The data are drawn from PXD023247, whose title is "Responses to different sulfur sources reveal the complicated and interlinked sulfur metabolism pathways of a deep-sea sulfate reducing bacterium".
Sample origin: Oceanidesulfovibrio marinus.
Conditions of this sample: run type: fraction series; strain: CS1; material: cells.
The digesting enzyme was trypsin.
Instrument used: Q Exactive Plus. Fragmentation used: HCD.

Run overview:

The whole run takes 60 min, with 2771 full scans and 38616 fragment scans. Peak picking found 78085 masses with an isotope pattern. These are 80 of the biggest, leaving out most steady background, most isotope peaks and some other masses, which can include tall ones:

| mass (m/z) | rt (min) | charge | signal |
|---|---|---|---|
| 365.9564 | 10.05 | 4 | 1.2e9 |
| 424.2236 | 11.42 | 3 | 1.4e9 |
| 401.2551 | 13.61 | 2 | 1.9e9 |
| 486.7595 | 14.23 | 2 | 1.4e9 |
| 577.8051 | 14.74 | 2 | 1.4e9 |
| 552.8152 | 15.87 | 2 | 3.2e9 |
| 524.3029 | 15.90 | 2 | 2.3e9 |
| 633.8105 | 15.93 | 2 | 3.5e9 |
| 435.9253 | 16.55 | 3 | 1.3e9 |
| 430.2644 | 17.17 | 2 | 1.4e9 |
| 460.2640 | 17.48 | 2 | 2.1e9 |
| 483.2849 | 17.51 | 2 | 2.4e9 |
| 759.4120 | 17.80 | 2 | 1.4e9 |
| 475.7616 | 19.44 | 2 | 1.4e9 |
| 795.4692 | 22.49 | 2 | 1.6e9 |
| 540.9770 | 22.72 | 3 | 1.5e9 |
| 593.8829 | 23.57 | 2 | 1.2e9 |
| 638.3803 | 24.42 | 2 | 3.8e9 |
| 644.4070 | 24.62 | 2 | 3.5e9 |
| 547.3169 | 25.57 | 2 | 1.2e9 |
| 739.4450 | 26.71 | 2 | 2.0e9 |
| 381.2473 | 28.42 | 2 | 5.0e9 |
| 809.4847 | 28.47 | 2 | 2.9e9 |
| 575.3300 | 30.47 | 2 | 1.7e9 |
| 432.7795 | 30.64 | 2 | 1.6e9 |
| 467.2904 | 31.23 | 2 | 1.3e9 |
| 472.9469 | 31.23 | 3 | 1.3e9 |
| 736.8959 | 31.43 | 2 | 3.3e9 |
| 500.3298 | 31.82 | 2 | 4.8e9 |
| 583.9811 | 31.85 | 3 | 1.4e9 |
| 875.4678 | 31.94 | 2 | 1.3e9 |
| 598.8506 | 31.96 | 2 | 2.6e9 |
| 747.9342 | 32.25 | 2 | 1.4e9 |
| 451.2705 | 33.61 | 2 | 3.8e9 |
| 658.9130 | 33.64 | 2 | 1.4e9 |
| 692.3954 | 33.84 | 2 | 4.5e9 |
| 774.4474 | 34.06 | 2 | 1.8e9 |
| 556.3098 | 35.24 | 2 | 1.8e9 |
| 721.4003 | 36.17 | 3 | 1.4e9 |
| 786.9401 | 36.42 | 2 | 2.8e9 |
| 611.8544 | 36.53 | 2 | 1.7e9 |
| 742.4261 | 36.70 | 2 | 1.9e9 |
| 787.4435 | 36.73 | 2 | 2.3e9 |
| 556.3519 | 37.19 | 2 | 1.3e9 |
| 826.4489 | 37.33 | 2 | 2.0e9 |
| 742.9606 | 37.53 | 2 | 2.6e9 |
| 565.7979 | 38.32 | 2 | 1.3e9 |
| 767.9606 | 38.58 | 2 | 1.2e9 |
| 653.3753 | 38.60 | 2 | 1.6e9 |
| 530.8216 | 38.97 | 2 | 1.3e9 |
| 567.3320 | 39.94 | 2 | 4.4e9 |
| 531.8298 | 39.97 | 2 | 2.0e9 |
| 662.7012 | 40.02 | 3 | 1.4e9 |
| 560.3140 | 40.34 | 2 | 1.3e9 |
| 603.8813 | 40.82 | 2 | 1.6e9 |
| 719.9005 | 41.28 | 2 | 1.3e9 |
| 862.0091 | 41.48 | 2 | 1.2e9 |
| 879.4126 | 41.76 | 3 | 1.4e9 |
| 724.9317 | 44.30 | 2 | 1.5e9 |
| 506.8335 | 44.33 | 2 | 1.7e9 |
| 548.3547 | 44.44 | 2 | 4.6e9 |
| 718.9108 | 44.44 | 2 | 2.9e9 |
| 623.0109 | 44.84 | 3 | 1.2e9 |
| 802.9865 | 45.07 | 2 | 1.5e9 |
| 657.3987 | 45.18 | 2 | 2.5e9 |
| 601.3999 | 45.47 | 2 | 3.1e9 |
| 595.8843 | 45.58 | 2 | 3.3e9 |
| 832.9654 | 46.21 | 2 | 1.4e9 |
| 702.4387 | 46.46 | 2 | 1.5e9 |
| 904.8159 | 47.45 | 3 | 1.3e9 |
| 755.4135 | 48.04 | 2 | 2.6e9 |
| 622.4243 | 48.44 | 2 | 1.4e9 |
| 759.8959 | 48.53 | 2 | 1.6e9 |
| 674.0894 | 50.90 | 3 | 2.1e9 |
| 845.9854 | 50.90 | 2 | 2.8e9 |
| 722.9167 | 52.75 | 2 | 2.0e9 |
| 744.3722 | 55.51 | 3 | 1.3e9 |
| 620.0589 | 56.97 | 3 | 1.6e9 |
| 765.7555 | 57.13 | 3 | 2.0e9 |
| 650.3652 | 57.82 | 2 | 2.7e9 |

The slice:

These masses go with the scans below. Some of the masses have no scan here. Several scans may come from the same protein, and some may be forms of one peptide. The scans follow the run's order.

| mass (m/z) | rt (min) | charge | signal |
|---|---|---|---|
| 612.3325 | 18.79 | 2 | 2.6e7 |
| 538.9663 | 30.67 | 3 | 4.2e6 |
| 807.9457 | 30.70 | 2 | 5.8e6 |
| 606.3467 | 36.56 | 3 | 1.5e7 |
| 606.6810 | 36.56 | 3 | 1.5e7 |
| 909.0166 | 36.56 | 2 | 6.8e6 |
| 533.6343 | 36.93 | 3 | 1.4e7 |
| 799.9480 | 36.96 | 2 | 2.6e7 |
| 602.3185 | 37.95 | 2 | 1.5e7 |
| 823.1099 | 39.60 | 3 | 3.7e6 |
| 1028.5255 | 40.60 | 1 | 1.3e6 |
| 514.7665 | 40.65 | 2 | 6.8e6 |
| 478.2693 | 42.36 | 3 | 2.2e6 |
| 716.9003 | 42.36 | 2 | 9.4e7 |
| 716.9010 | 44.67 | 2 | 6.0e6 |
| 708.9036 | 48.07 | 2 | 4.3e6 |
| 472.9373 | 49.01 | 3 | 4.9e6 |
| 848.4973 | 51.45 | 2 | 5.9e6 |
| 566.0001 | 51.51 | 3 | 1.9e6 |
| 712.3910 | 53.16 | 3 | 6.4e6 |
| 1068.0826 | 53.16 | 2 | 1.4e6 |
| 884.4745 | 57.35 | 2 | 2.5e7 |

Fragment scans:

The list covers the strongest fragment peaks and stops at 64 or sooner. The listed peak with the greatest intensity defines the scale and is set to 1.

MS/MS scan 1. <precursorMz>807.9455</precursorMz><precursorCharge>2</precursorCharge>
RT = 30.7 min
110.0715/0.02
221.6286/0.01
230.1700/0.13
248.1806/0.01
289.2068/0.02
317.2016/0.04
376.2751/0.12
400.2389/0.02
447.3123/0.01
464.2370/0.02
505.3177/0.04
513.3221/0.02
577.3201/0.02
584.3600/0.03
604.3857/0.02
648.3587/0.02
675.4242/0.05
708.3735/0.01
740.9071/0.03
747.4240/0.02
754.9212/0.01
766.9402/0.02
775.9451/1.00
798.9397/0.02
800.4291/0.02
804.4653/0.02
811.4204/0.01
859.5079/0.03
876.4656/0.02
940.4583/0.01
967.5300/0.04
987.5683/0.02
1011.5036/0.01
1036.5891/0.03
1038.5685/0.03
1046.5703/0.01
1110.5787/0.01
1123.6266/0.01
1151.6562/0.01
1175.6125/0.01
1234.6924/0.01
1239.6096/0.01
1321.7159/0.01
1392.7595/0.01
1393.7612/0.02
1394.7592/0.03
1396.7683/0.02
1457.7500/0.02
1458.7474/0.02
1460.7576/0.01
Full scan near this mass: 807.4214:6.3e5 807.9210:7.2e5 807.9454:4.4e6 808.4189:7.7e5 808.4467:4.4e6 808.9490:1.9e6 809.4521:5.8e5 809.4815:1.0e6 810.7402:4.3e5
Interpreted peaks: 376.2751 y(1) +K(+229.16), 505.3177 y(2) +E, 604.3857 y(3) +V, 675.4242 y(4) +A, 804.4653 y(5) +E, 967.5300 y(6) +Y, 1038.5685 y(7) +A, 1151.6562 y(8) +L, 317.2016 b(1) +(+229.16)-S, 464.2370 b(2) +M(+15.99), 577.3201 b(3) +L, 648.3587 b(4) +A, 811.4204 b(5) +Y, 940.4583 b(6) +E, 1011.5036 b(7) +A, 1110.5787 b(8) +V, 1239.6096 b(9) +E, 1234.6924 y(9)-CH4SO, 400.2389 b(2)-CH4SO, 513.3221 b(3)-CH4SO, 584.3600 b(4)-CH4SO, 747.4240 b(5)-CH4SO, 876.4656 b(6)-CH4SO, 1046.5703 b(8)-CH4SO, 1175.6125 b(9)-CH4SO, 289.2068 a(1), 775.9451 precursor-CH4SO 2+, 798.9397 precursor-H2O 2+, 230.1700 tag ion
Matches:
#1 (+229.16)-SM(+15.99)LAYEAVEK(+229.16) (0.99)

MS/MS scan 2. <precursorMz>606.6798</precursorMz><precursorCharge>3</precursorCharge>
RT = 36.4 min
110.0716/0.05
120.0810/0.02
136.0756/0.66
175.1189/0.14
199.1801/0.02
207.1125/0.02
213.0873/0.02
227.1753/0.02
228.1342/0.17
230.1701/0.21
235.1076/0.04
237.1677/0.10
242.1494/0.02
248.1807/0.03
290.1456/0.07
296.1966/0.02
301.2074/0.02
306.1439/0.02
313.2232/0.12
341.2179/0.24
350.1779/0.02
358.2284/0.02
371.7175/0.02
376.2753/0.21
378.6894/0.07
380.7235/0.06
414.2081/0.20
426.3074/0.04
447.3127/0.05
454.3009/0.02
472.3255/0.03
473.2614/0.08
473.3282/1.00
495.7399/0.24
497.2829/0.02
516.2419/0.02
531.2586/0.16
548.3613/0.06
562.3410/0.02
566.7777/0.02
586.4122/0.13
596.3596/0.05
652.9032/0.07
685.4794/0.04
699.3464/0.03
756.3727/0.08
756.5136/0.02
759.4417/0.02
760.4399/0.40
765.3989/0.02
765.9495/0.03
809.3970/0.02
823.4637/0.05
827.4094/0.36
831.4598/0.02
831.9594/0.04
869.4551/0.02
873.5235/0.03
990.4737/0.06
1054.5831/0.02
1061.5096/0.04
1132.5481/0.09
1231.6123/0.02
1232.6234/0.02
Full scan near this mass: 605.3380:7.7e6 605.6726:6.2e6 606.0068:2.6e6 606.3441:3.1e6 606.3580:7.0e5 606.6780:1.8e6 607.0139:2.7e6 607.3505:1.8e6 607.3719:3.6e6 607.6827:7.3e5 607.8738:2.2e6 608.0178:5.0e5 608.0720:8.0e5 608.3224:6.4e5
Interpreted peaks: 376.2753 y(1) +K(+229.16), 473.3282 y(2) +P, 237.1677 y(2) 2+, 586.4122 y(3) +I, 685.4794 y(4) +V, 756.5136 y(5) +A, 358.2284 b(1) +(+229.16)-Q, 699.3464 b(4) +DPE, 756.3727 b(5) +G, 827.4094 b(6) +A, 990.4737 b(7) +Y, 1061.5096 b(8) +A, 1132.5481 b(9) +A, 1231.6123 b(10) +V, 809.3970 b(6)-H2O, 207.1125 AY-CO internal, 213.0873 DP internal, 235.1076 AY internal, 242.1494 AAV internal, 306.1439 AYA internal, 136.0756 imm(Y), 230.1701 tag ion, 1232.6234 b(10) M+1
Matches:
#1 (+229.16)-QDPEGAYAAVIPK(+229.16) via the M+1 peak (0.99)

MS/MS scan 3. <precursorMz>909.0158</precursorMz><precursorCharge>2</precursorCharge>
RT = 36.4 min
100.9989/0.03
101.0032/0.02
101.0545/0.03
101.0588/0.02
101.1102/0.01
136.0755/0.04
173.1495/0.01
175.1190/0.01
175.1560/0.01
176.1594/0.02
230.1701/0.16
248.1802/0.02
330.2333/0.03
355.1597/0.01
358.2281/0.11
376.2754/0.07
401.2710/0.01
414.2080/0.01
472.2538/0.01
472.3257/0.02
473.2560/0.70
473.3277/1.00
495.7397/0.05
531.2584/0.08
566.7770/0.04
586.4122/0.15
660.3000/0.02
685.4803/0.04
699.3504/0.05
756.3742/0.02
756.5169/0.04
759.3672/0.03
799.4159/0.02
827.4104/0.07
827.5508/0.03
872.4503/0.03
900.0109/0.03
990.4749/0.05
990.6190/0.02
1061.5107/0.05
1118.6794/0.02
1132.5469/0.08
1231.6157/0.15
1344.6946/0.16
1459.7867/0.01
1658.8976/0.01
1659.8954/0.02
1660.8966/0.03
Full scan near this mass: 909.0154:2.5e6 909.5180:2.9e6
Interpreted peaks: 376.2754 y(1) +K(+229.16), 473.3277 y(2) +P, 586.4122 y(3) +I, 685.4803 y(4) +V, 756.5169 y(5) +A, 827.5508 y(6) +A, 990.6190 y(7) +Y, 1118.6794 y(9) +GA, 1459.7867 y(12) +DPE, 358.2281 b(1) +(+229.16)-Q, 473.2560 b(2) +D, 699.3504 b(4) +PE, 756.3742 b(5) +G, 827.4104 b(6) +A, 990.4749 b(7) +Y, 1061.5107 b(8) +A, 1132.5469 b(9) +A, 1231.6157 b(10) +V, 1344.6946 b(11) +I, 330.2333 a(1), 799.4159 a(6), 900.0109 precursor-H2O 2+, 355.1597 PEGA internal, 136.0755 imm(Y), 230.1701 tag ion
Matches:
#1 (+229.16)-QDPEGAYAAVIPK(+229.16) (0.99)

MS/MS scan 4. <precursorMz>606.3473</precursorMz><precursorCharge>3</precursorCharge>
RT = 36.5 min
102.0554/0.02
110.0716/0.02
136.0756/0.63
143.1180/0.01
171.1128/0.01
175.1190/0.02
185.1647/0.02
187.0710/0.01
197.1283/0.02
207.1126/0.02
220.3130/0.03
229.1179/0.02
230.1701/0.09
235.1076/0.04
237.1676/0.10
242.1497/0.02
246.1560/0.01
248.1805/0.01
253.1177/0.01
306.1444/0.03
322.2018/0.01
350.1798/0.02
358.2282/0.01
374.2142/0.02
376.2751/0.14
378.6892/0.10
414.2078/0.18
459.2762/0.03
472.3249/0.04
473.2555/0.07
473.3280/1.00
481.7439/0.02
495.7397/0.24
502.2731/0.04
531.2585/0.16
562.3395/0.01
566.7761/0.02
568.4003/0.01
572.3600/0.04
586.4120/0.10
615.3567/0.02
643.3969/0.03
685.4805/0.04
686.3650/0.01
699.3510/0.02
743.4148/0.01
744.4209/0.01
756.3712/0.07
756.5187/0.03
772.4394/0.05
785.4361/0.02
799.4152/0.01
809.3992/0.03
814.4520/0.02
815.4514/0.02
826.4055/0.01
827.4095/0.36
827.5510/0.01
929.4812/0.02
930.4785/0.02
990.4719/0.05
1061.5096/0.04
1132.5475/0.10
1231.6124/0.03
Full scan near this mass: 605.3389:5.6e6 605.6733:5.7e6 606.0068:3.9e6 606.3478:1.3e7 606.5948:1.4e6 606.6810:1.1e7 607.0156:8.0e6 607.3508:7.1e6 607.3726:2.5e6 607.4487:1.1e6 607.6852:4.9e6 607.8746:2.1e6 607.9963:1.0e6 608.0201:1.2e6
Same neutral mass as scan 3, at another charge and at about the same time. The peaks in common include that scan's b(9), b(10), y(1), y(2), y(3), y(4), y(5) and y(6).
Interpreted peaks: 376.2751 y(1) +K(+229.16), 473.3280 y(2) +P, 237.1676 y(2) 2+, 586.4120 y(3) +I, 685.4805 y(4) +V, 756.5187 y(5) +A, 827.5510 y(6) +A, 358.2282 b(1) +(+229.16)-Q, 473.2555 b(2) +D, 699.3510 b(4) +PE, 756.3712 b(5) +G, 827.4095 b(6) +A, 990.4719 b(7) +Y, 1061.5096 b(8) +A, 1132.5475 b(9) +A, 1231.6124 b(10) +V, 568.4003 y(3)-H2O, 615.3567 y(10)-H2O 2+, 809.3992 b(6)-H2O, 799.4152 a(6), 143.1180 AV-CO internal, 171.1128 AV internal, 187.0710 EG internal, 207.1126 AY-CO internal, 235.1076 AY internal, 242.1497 AAV internal, 306.1444 AYA internal, 102.0554 imm(E), 136.0756 imm(Y), 230.1701 tag ion
Matches:
#1 (+229.16)-QDPEGAYAAVIPK(+229.16) (0.99)
Another precursor seems to contribute: (+229.16)-TQLAEIDAQIQQAR [z=3] - 175.1190 y(1), 246.1560 y(2), 374.2142 y(3), 459.2762 b(2), 502.2731 y(4), 572.3600 b(3), 643.3969 b(4), 743.4148 y(6), 772.4394 b(5), 814.4520 y(7), 929.4812 y(8)

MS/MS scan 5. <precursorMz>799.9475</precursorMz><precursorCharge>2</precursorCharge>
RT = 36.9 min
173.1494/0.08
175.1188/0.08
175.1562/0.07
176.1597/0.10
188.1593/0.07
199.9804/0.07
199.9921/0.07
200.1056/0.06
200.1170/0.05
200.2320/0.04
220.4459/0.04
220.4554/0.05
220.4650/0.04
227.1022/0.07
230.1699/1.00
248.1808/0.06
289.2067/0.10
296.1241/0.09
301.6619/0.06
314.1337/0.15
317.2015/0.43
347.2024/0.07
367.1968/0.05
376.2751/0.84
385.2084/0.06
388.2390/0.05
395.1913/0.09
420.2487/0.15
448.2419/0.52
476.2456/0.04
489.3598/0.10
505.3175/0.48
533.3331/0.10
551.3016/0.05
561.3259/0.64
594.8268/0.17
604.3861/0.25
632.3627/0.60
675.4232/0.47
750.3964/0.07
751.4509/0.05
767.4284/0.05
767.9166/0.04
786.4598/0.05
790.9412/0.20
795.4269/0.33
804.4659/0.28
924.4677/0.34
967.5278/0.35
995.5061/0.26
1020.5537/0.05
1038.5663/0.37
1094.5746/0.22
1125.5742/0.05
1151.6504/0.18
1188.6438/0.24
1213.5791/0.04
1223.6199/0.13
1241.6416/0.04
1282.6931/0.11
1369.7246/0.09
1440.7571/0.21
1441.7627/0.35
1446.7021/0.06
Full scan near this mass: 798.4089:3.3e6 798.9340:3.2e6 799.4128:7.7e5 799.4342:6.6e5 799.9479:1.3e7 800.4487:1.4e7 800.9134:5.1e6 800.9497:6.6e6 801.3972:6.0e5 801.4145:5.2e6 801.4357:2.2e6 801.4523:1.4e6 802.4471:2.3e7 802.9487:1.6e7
Against scan 1, the neutral mass is about 16.00 Da lighter. The peaks in common include scan 1's y(1), y(2), y(3), y(4), y(5), y(6), y(7) and y(8). Moved by the same mass: that scan's b(2) to 448.2419, b(3) to 561.3259, b(4) to 632.3627, b(5) to 795.4269, b(6) to 924.4677.
Interpreted peaks: 376.2751 y(1) +K(+229.16), 505.3175 y(2) +E, 604.3861 y(3) +V, 675.4232 y(4) +A, 804.4659 y(5) +E, 967.5278 y(6) +Y, 1038.5663 y(7) +A, 1151.6504 y(8) +L, 1282.6931 y(9) +M, 317.2015 b(1) +(+229.16)-S, 448.2419 b(2) +M, 561.3259 b(3) +L, 632.3627 b(4) +A, 795.4269 b(5) +Y, 924.4677 b(6) +E, 995.5061 b(7) +A, 1094.5746 b(8) +V, 1223.6199 b(9) +E, 786.4598 y(5)-H2O, 1020.5537 y(7)-H2O, 289.2067 a(1), 420.2487 a(2), 533.3331 a(3), 767.4284 a(5), 790.9412 precursor-H2O 2+, 230.1699 tag ion
Matches:
#1 (+229.16)-SMLAYEAVEK(+229.16) (0.99)
Another precursor seems to contribute: (+229.16)-SAYAQFVEEATR [z=2] - 175.1188 y(1), 347.2024 y(3), 388.2390 b(2), 476.2456 y(4), 551.3016 b(3), 750.3964 b(5), 1125.5742 b(8), 1213.5791 y(10)

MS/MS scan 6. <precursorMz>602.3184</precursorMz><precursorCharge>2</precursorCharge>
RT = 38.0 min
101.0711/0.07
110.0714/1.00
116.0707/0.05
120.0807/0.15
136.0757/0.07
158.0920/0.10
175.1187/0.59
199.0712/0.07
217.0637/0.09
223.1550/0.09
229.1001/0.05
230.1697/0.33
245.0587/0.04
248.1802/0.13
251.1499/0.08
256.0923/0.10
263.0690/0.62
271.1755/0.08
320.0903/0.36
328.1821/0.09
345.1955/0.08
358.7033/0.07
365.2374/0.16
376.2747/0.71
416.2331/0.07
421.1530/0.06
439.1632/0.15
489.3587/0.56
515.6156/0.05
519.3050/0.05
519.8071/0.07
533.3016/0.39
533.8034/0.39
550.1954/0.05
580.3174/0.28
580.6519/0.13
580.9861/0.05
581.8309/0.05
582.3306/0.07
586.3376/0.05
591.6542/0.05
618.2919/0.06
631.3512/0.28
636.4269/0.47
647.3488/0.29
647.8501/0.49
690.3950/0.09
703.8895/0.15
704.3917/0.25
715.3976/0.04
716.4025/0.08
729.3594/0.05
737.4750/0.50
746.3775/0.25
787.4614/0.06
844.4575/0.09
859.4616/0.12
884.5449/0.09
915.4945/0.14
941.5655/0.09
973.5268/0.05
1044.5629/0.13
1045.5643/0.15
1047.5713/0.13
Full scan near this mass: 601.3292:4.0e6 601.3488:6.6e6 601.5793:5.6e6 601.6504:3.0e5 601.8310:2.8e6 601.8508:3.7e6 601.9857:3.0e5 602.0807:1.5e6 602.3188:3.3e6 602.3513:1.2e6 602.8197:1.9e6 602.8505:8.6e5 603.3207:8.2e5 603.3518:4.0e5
Interpreted peaks: 376.2747 y(1) +K(+229.16), 489.3587 y(2) +I, 636.4269 y(3) +F, 737.4750 y(4) +T, 884.5449 y(5) +F, 941.5655 y(6) +G, 263.0690 b(2) +M(+15.99)D, 320.0903 b(3) +G, 199.0712 b(2)-CH4SO, 245.0587 b(2)-H2O, 256.0923 b(3)-CH4SO, 550.1954 b(5)-H2O, 120.0807 imm(F), 230.1697 tag ion
Matches:
#1 M(+15.99)DGFTFIK(+229.16) (0.99)

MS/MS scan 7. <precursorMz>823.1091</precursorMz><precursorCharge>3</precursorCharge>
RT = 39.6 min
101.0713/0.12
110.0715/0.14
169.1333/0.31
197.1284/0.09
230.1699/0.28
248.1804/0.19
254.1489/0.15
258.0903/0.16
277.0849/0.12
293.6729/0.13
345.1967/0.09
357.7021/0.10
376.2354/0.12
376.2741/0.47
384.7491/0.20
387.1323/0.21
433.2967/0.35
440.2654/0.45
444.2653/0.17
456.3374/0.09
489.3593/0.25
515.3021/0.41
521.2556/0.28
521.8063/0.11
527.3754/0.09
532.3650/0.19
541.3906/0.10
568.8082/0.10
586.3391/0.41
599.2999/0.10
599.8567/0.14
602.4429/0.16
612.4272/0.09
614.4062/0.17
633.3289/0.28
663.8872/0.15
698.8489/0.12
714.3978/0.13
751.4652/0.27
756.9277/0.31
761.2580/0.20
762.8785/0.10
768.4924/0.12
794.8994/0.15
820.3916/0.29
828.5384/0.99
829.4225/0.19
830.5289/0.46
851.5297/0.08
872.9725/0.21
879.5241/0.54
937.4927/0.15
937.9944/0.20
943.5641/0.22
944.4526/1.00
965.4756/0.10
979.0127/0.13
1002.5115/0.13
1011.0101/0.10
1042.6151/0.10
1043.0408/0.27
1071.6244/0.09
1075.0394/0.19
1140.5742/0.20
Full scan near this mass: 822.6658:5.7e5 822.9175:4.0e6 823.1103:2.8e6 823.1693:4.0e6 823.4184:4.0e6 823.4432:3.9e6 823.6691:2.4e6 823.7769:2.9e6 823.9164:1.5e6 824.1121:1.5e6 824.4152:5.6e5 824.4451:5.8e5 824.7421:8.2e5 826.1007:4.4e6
Interpreted peaks: 376.2741 y(1) +K(+229.16), 489.3593 y(2) +L, 602.4429 y(3) +L, 828.5384 y(5) +PE, 943.5641 y(6) +D, 1071.6244 y(7) +Q, 794.8994 y(11) 2+, 456.3374 b(2) +(+229.16)-LL, 527.3754 b(3) +A, 614.4062 b(4) +S, 751.4652 b(5) +H, 376.2354 b(5) 2+, 879.5241 b(6) +Q, 440.2654 b(6) 2+, 568.8082 b(8) 2+ +PC(+57.02), 633.3289 b(9) 2+ +E, 698.8489 b(10) 2+ +M, 762.8785 b(11) 2+ +Q, 820.3916 b(12) 2+ +D, 851.5297 a(6), 387.1323 PC(+57.02)E internal, 761.2580 PC(+57.02)EMQD internal, 101.0713 imm(Q), 110.0715 imm(H), 230.1699 tag ion
Matches:
#1 (+229.16)-LLASHQPC(+57.02)EMQDPELLK(+229.16) (0.99)

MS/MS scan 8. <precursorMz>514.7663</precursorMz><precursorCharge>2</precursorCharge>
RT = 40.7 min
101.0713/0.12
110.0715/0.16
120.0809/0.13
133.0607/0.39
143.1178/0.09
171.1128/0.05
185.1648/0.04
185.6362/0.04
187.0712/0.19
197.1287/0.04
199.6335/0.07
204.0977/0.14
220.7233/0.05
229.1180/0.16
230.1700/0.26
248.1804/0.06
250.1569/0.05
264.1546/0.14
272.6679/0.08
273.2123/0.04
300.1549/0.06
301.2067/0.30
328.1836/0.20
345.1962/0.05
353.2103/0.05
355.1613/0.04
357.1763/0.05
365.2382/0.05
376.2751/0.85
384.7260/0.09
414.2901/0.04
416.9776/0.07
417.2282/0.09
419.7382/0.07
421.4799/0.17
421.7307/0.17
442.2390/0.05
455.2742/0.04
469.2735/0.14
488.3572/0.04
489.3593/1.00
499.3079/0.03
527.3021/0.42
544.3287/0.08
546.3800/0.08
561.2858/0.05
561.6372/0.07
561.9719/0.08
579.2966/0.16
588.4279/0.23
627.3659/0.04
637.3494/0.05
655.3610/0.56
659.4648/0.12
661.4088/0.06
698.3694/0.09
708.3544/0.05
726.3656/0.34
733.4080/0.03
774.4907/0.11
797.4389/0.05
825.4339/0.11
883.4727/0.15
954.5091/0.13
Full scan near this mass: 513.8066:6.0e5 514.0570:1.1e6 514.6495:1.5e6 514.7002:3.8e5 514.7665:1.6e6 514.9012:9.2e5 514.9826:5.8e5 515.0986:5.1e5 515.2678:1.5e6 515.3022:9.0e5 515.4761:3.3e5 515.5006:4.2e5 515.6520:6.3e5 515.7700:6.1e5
Interpreted peaks: 133.0607 y(1) +N, 204.0977 y(2) +A, 345.1962 b(1) +(+229.16)-D, 579.2966 b(3) +FS, 726.3656 b(4) +F, 825.4339 b(5) +V, 187.0712 y(2)-NH3, 561.2858 b(3)-H2O, 708.3544 b(4)-H2O, 698.3694 a(4), 797.4389 a(5), 120.0809 imm(F), 230.1700 tag ion
Matches:
#1 (+229.16)-DFSFVAN (0.95)

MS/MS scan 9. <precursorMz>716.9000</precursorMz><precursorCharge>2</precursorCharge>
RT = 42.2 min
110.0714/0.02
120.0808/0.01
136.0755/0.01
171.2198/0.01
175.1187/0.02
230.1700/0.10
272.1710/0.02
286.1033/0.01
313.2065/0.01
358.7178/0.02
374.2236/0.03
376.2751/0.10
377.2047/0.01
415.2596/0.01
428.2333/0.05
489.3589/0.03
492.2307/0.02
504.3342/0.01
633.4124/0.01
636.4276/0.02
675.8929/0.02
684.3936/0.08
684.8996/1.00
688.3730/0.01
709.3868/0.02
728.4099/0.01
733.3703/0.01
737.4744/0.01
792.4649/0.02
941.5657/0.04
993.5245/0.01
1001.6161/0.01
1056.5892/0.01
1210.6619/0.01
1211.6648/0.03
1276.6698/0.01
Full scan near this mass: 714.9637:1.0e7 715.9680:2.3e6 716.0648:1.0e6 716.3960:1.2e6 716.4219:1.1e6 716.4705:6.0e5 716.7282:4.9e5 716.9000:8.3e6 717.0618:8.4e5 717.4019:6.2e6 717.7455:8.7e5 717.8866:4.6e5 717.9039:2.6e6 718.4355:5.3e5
Against scan 6, this peptide measures about 229.16 Da heavier. The peaks in common include scan 6's y(1), y(2), y(3), y(4) and y(6). Shifted by that mass: scan 6's b(2) to 492.2307.
Interpreted peaks: 376.2751 y(1) +K(+229.16), 489.3589 y(2) +I, 636.4276 y(3) +F, 737.4744 y(4) +T, 941.5657 y(6) +GF, 1056.5892 y(7) +D, 377.2047 b(1) +(+229.16)-M(+15.99), 492.2307 b(2) +D, 428.2333 b(2)-CH4SO, 733.3703 b(5)-CH4SO, 993.5245 b(7)-CH4SO, 684.8996 precursor-CH4SO 2+, 120.0808 imm(F), 230.1700 tag ion
Matches:
#1 (+229.16)-M(+15.99)DGFTFIK(+229.16) (0.90)

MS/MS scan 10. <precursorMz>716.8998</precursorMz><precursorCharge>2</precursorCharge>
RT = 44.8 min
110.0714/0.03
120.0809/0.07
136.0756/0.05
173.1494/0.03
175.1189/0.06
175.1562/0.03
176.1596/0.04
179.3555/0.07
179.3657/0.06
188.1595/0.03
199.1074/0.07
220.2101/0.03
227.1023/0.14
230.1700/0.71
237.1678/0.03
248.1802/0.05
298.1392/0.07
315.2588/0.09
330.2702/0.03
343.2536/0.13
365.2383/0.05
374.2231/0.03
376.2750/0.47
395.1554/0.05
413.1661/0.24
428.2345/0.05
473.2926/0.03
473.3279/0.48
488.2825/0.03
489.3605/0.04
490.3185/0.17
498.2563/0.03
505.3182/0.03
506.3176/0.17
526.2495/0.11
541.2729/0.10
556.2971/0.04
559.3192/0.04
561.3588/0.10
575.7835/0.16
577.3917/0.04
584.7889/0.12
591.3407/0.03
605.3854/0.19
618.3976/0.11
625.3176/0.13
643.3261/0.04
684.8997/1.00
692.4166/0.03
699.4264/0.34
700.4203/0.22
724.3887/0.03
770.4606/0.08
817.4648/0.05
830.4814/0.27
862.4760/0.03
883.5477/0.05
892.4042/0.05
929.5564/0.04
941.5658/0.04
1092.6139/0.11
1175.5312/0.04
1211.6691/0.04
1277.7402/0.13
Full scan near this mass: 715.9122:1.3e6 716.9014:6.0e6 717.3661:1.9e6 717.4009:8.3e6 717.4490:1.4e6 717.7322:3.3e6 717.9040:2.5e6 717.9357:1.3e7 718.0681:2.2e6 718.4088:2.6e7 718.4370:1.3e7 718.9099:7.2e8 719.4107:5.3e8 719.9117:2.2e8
Same precursor as scan 9, but 3 min later. The peaks in common include that scan's y(1), y(2) and y(6).
Interpreted peaks: 376.2750 y(1) +K(+229.16), 489.3605 y(2) +I, 941.5658 y(6), 428.2345 b(2)-CH4SO, 684.8997 precursor-CH4SO 2+, 120.0809 imm(F), 230.1700 tag ion
Matches:
#1 (+229.16)-M(+15.99)DGFTFIK(+229.16) (0.90)

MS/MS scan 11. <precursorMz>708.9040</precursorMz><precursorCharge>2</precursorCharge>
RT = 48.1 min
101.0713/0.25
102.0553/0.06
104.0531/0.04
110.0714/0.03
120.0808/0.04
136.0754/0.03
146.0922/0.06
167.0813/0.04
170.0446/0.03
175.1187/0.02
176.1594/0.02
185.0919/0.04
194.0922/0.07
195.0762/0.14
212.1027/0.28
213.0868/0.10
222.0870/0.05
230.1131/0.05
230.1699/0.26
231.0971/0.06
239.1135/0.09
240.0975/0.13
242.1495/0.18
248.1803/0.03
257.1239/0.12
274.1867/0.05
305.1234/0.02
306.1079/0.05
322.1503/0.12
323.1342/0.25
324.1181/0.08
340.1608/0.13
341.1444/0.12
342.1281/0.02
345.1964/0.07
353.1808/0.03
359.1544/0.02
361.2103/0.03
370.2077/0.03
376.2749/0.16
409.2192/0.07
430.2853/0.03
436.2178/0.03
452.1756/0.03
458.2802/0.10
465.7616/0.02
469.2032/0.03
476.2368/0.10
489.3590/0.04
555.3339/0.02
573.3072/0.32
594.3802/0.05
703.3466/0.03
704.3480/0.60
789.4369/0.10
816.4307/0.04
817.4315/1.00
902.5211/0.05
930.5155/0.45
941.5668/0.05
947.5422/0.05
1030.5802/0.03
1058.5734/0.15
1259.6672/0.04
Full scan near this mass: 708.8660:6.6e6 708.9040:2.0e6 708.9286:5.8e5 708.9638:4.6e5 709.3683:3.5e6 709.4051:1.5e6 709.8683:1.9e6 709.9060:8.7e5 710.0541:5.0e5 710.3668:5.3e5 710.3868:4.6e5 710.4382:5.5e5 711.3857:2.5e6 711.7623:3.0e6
Compared with scan 10, the neutral mass is about 15.99 Da lighter. The peaks in common include scan 10's y(1), y(2) and y(6).
Interpreted peaks: 376.2749 y(1) +K(+229.16), 489.3590 y(2) +I, 941.5668 y(6), 361.2103 b(1) +(+229.16)-M, 476.2368 b(2) +D, 104.0531 imm(M), 120.0808 imm(F), 230.1699 tag ion
Matches:
#1 (+229.16)-MDGFTFIK(+229.16) (0.90)

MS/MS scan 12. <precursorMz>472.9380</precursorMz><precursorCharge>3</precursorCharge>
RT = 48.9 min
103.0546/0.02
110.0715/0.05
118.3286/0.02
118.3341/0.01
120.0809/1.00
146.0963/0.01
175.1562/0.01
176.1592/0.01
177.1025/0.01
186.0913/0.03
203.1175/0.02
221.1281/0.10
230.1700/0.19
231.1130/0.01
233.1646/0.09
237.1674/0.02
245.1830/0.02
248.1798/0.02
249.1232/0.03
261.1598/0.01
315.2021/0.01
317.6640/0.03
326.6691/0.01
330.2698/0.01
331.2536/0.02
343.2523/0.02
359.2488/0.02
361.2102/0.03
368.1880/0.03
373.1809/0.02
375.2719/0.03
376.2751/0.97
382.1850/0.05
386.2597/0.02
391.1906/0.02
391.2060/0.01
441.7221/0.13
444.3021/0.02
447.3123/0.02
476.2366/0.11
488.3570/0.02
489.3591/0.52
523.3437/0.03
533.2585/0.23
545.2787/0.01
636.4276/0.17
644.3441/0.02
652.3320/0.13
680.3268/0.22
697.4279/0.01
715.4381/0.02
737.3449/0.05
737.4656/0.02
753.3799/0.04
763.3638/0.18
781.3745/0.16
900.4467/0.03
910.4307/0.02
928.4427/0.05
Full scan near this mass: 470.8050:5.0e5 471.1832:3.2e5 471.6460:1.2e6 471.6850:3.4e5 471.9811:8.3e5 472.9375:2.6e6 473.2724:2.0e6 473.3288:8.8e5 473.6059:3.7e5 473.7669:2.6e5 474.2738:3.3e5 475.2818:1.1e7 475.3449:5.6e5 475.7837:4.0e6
The same neutral mass as scan 11, in a different charge state. Shared peaks include that scan's b(1), b(2), y(1) and y(2).
Interpreted peaks: 376.2751 y(1) +K(+229.16), 489.3591 y(2) +I, 245.1830 y(2) 2+, 636.4276 y(3) +F, 361.2102 b(1) +(+229.16)-M, 476.2366 b(2) +D, 533.2585 b(3) +G, 680.3268 b(4) +F, 781.3745 b(5) +T, 928.4427 b(6) +F, 359.2488 y(1)-NH3, 763.3638 b(5)-H2O, 910.4307 b(6)-H2O, 652.3320 a(4), 753.3799 a(5), 900.4467 a(6), 221.1281 FT-CO internal, 231.1130 FT-H2O internal, 233.1646 FI-CO internal, 249.1232 FT internal, 261.1598 FI internal, 120.0809 imm(F), 230.1700 tag ion
Matches:
#1 (+229.16)-MDGFTFIK(+229.16) (0.99)

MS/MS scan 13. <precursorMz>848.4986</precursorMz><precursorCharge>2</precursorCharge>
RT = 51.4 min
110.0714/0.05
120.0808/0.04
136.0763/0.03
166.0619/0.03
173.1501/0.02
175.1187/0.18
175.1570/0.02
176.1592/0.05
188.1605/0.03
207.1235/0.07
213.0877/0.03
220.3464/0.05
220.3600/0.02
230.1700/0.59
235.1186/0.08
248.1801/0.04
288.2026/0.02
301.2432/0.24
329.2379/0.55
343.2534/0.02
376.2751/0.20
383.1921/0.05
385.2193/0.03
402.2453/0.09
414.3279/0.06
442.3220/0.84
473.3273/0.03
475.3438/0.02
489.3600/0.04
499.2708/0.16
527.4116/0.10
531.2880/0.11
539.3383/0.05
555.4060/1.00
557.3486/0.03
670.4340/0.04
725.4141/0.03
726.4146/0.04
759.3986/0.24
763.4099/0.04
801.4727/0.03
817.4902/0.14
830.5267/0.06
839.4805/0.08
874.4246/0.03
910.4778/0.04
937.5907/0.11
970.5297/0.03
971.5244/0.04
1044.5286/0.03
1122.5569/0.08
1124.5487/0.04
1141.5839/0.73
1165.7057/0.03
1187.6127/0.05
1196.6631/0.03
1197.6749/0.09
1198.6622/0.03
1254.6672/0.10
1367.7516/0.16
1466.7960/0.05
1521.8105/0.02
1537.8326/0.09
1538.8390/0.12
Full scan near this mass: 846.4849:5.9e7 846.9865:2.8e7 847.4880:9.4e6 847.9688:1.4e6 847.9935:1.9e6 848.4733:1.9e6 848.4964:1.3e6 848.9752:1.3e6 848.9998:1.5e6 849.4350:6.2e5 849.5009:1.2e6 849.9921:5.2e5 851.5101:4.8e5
Interpreted peaks: 175.1187 y(1) +R, 288.2026 y(2) +I, 402.2453 y(3) +N, 531.2880 y(4) +E, 759.3986 y(6) +VE, 874.4246 y(7) +D, 1044.5286 y(9) +GL, 1141.5839 y(10) +P, 1254.6672 y(11) +I, 1367.7516 y(12) +L, 329.2379 b(1) +(+229.16)-V, 442.3220 b(2) +L, 555.4060 b(3) +I, 937.5907 b(7), 1165.7057 b(9) +VE, 385.2193 y(3)-NH3, 1124.5487 y(10)-NH3, 301.2432 a(1), 414.3279 a(2), 527.4116 a(3), 383.1921 PGLD internal, 230.1700 tag ion
Matches:
#1 (+229.16)-VLIPGLDVEENIR (0.99)

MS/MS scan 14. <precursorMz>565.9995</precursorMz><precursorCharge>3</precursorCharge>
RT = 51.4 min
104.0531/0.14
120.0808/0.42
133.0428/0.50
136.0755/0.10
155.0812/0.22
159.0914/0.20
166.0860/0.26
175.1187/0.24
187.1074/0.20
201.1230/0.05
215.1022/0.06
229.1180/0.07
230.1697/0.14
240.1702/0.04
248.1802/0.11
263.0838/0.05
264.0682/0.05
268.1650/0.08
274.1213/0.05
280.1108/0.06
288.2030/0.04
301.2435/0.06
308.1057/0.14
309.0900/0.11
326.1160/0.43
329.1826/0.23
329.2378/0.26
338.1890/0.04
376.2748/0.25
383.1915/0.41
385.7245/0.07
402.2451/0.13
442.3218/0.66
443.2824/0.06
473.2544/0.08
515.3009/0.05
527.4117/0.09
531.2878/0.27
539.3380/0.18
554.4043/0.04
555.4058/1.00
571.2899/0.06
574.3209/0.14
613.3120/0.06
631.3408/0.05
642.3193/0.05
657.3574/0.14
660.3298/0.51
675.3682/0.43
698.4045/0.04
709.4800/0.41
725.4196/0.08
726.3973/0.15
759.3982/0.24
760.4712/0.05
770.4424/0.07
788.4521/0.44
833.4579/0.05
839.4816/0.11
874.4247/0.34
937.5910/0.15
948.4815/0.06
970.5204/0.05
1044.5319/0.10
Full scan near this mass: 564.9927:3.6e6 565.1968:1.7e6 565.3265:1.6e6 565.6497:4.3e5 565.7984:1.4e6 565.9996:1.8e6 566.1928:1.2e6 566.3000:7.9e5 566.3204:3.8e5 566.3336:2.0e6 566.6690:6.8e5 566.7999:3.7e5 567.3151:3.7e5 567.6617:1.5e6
Same neutral mass as scan 13, at another charge and at about the same time. Shared peaks include that scan's b(7), y(1), y(2), y(3), y(4), y(6), y(7) and y(9).
Interpreted peaks: 175.1187 y(1) +R, 288.2030 y(2) +I, 402.2451 y(3) +N, 531.2878 y(4) +E, 660.3298 y(5) +E, 759.3982 y(6) +V, 874.4247 y(7) +D, 1044.5319 y(9) +GL, 571.2899 y(10) 2+ +P, 329.2378 b(1) +(+229.16)-V, 442.3218 b(2) +L, 555.4058 b(3) +I, 709.4800 b(5) +PG, 937.5910 b(7) +LD, 642.3193 y(5)-H2O, 675.3682 y(12)-H2O 2+, 301.2435 a(1), 527.4117 a(3), 155.0812 PG internal, 187.1074 DV-CO internal, 201.1230 LD-CO internal, 215.1022 DV internal, 229.1180 LD internal, 268.1650 IPG internal, 383.1915 PGLD internal, 230.1697 tag ion
Matches:
#1 (+229.16)-VLIPGLDVEENIR (0.99)

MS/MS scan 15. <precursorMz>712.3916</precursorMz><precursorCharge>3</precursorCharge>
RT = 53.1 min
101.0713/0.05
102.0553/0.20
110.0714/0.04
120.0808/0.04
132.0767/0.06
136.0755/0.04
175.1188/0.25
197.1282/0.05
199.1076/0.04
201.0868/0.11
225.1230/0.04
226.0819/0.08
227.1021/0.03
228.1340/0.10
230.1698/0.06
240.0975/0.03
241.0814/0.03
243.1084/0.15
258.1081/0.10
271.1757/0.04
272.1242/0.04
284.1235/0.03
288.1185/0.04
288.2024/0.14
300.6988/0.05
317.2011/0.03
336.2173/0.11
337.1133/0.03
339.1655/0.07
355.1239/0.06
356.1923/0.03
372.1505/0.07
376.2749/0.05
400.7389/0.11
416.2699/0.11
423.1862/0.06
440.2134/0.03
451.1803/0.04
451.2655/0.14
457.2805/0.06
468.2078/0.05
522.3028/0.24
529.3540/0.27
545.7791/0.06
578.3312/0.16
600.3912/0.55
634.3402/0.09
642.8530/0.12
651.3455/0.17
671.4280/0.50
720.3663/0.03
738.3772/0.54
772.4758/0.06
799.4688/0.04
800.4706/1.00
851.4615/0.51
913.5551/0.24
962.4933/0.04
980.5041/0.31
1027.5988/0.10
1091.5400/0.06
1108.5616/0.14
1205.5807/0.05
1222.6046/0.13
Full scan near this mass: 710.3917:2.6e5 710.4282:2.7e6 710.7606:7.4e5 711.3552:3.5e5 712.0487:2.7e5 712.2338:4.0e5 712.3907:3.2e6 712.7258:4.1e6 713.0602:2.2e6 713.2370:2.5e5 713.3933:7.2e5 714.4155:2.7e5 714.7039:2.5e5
Interpreted peaks: 175.1188 y(1) +R, 288.2024 y(2) +L, 451.2655 y(3) +Y, 522.3028 y(4) +A, 651.3455 y(5) +E, 738.3772 y(6) +S, 851.4615 y(7) +L, 980.5041 y(8) +E, 1108.5616 y(9) +Q, 1222.6046 y(10) +N, 317.2011 b(1) +(+229.16)-S, 416.2699 b(2) +V, 529.3540 b(3) +L, 600.3912 b(4) +A, 671.4280 b(5) +A, 800.4706 b(6) +E, 913.5551 b(7) +L, 1027.5988 b(8) +N, 271.1757 y(2)-NH3, 720.3663 y(6)-H2O, 962.4933 y(8)-H2O, 1091.5400 y(9)-NH3, 545.7791 y(9)-H2O 2+, 1205.5807 y(10)-NH3, 772.4758 a(6), 201.0868 AE internal, 228.1340 LN internal, 240.0975 QE-H2O internal, 243.1084 NQ internal, 258.1081 QE internal, 272.1242 AAE internal, 288.1185 SEA internal, 356.1923 LNQ internal, 372.1505 NQE internal, 451.1803 SEAY internal, 101.0713 imm(Q), 102.0553 imm(E), 136.0755 imm(Y), 230.1698 tag ion
Matches:
#1 (+229.16)-SVLAAELNQELSEAYLR (0.99)

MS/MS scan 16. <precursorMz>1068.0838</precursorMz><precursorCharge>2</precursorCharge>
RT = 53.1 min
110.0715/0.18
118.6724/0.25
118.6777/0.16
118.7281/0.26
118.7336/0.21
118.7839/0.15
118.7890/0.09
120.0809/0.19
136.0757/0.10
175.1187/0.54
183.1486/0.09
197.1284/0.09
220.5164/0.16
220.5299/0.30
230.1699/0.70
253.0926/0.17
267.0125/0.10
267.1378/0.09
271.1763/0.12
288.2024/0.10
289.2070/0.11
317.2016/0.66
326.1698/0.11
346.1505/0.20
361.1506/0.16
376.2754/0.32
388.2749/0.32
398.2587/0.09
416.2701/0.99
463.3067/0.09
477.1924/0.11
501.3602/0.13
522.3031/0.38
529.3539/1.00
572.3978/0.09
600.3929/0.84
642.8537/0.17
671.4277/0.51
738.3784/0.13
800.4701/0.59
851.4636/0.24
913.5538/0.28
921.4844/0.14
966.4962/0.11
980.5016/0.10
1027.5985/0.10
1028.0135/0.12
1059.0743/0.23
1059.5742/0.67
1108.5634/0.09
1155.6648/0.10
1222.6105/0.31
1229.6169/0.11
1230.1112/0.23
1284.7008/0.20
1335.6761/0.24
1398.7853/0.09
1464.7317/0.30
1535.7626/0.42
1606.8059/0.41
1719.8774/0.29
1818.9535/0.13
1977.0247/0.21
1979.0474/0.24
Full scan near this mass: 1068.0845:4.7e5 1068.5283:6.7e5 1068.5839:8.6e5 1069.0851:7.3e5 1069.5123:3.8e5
Same neutral mass as scan 15, at another charge and at about the same time. The peaks in common include scan 15's y(1), y(2), y(4), y(6), y(7), y(8), y(9) and y(10).
Interpreted peaks: 175.1187 y(1) +R, 288.2024 y(2) +L, 522.3031 y(4) +AY, 738.3784 y(6) +SE, 851.4636 y(7) +L, 980.5016 y(8) +E, 1108.5634 y(9) +Q, 1222.6105 y(10) +N, 1464.7317 y(12) +EL, 1535.7626 y(13) +A, 1606.8059 y(14) +A, 1719.8774 y(15) +L, 1818.9535 y(16) +V, 317.2016 b(1) +(+229.16)-S, 416.2701 b(2) +V, 529.3539 b(3) +L, 600.3929 b(4) +A, 671.4277 b(5) +A, 800.4701 b(6) +E, 913.5538 b(7) +L, 1027.5985 b(8) +N, 1155.6648 b(9) +Q, 1284.7008 b(10) +E, 271.1763 y(2)-NH3, 398.2587 b(2)-H2O, 289.2070 a(1), 388.2749 a(2), 501.3602 a(3), 572.3978 a(4), 1059.0743 precursor-H2O 2+, 1059.5742 precursor-NH3 2+, 136.0757 imm(Y), 230.1699 tag ion
Matches:
#1 (+229.16)-SVLAAELNQELSEAYLR (0.99)

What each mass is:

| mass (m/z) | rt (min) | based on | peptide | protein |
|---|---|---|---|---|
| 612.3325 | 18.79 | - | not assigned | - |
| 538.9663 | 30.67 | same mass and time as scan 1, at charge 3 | (+229.16)-SM(+15.99)LAYEAVEK(+229.16) | SDR family oxidoreductase (A0ABX6NAR6) |
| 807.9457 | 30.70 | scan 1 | (+229.16)-SM(+15.99)LAYEAVEK(+229.16) | SDR family oxidoreductase (A0ABX6NAR6) |
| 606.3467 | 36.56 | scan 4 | (+229.16)-QDPEGAYAAVIPK(+229.16) | SDR family oxidoreductase (A0ABX6NAR6) |
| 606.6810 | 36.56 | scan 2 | (+229.16)-QDPEGAYAAVIPK(+229.16) via the M+1 peak | SDR family oxidoreductase (A0ABX6NAR6) |
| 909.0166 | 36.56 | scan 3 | (+229.16)-QDPEGAYAAVIPK(+229.16) | SDR family oxidoreductase (A0ABX6NAR6) |
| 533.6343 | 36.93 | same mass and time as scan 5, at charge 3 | (+229.16)-SMLAYEAVEK(+229.16) | SDR family oxidoreductase (A0ABX6NAR6) |
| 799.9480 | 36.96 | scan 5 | (+229.16)-SMLAYEAVEK(+229.16) | SDR family oxidoreductase (A0ABX6NAR6) |
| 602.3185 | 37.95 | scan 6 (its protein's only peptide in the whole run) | M(+15.99)DGFTFIK(+229.16) | Response regulator (A0A6P1ZEL6) (rests on one peptide) |
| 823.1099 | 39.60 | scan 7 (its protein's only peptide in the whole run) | (+229.16)-LLASHQPC(+57.02)EMQDPELLK(+229.16) | Histidinol phosphatase (A0A6P1ZD52) (rests on one peptide) |
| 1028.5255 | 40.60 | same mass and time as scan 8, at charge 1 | (+229.16)-DFSFVAN | SDR family oxidoreductase (A0ABX6NAR6) |
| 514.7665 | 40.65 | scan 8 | (+229.16)-DFSFVAN | SDR family oxidoreductase (A0ABX6NAR6) |
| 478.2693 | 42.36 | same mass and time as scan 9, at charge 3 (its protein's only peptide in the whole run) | (+229.16)-M(+15.99)DGFTFIK(+229.16) | Response regulator (A0A6P1ZEL6) (rests on one peptide) |
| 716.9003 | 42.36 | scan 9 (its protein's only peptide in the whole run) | (+229.16)-M(+15.99)DGFTFIK(+229.16) | Response regulator (A0A6P1ZEL6) (rests on one peptide) |
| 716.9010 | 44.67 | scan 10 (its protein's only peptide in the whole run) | (+229.16)-M(+15.99)DGFTFIK(+229.16) | Response regulator (A0A6P1ZEL6) (rests on one peptide) |
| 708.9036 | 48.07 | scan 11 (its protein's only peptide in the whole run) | (+229.16)-MDGFTFIK(+229.16) | Response regulator (A0A6P1ZEL6) (rests on one peptide) |
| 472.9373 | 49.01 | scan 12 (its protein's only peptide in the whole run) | (+229.16)-MDGFTFIK(+229.16) | Response regulator (A0A6P1ZEL6) (rests on one peptide) |
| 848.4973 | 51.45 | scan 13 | (+229.16)-VLIPGLDVEENIR | ATP-binding protein (A0ABX6NBM4) |
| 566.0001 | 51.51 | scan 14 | (+229.16)-VLIPGLDVEENIR | ATP-binding protein (A0ABX6NBM4) |
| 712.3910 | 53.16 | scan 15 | (+229.16)-SVLAAELNQELSEAYLR | ATP-binding protein (A0ABX6NBM4) |
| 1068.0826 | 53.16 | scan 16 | (+229.16)-SVLAAELNQELSEAYLR | ATP-binding protein (A0ABX6NBM4) |
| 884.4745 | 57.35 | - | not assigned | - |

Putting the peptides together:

- Scans 1, 2, 3, 4, 5 and 8: 3 peptides of SDR family oxidoreductase (E8L03_01530, A0ABX6NAR6). These scans cover residues 208-220, 242-248 and 327-336 of its 353 residues.
- Scans 13, 14, 15 and 16: 2 peptides of ATP-binding protein (E8L03_03200, A0ABX6NBM4). These scans cover residues 347-376 of its 437 residues.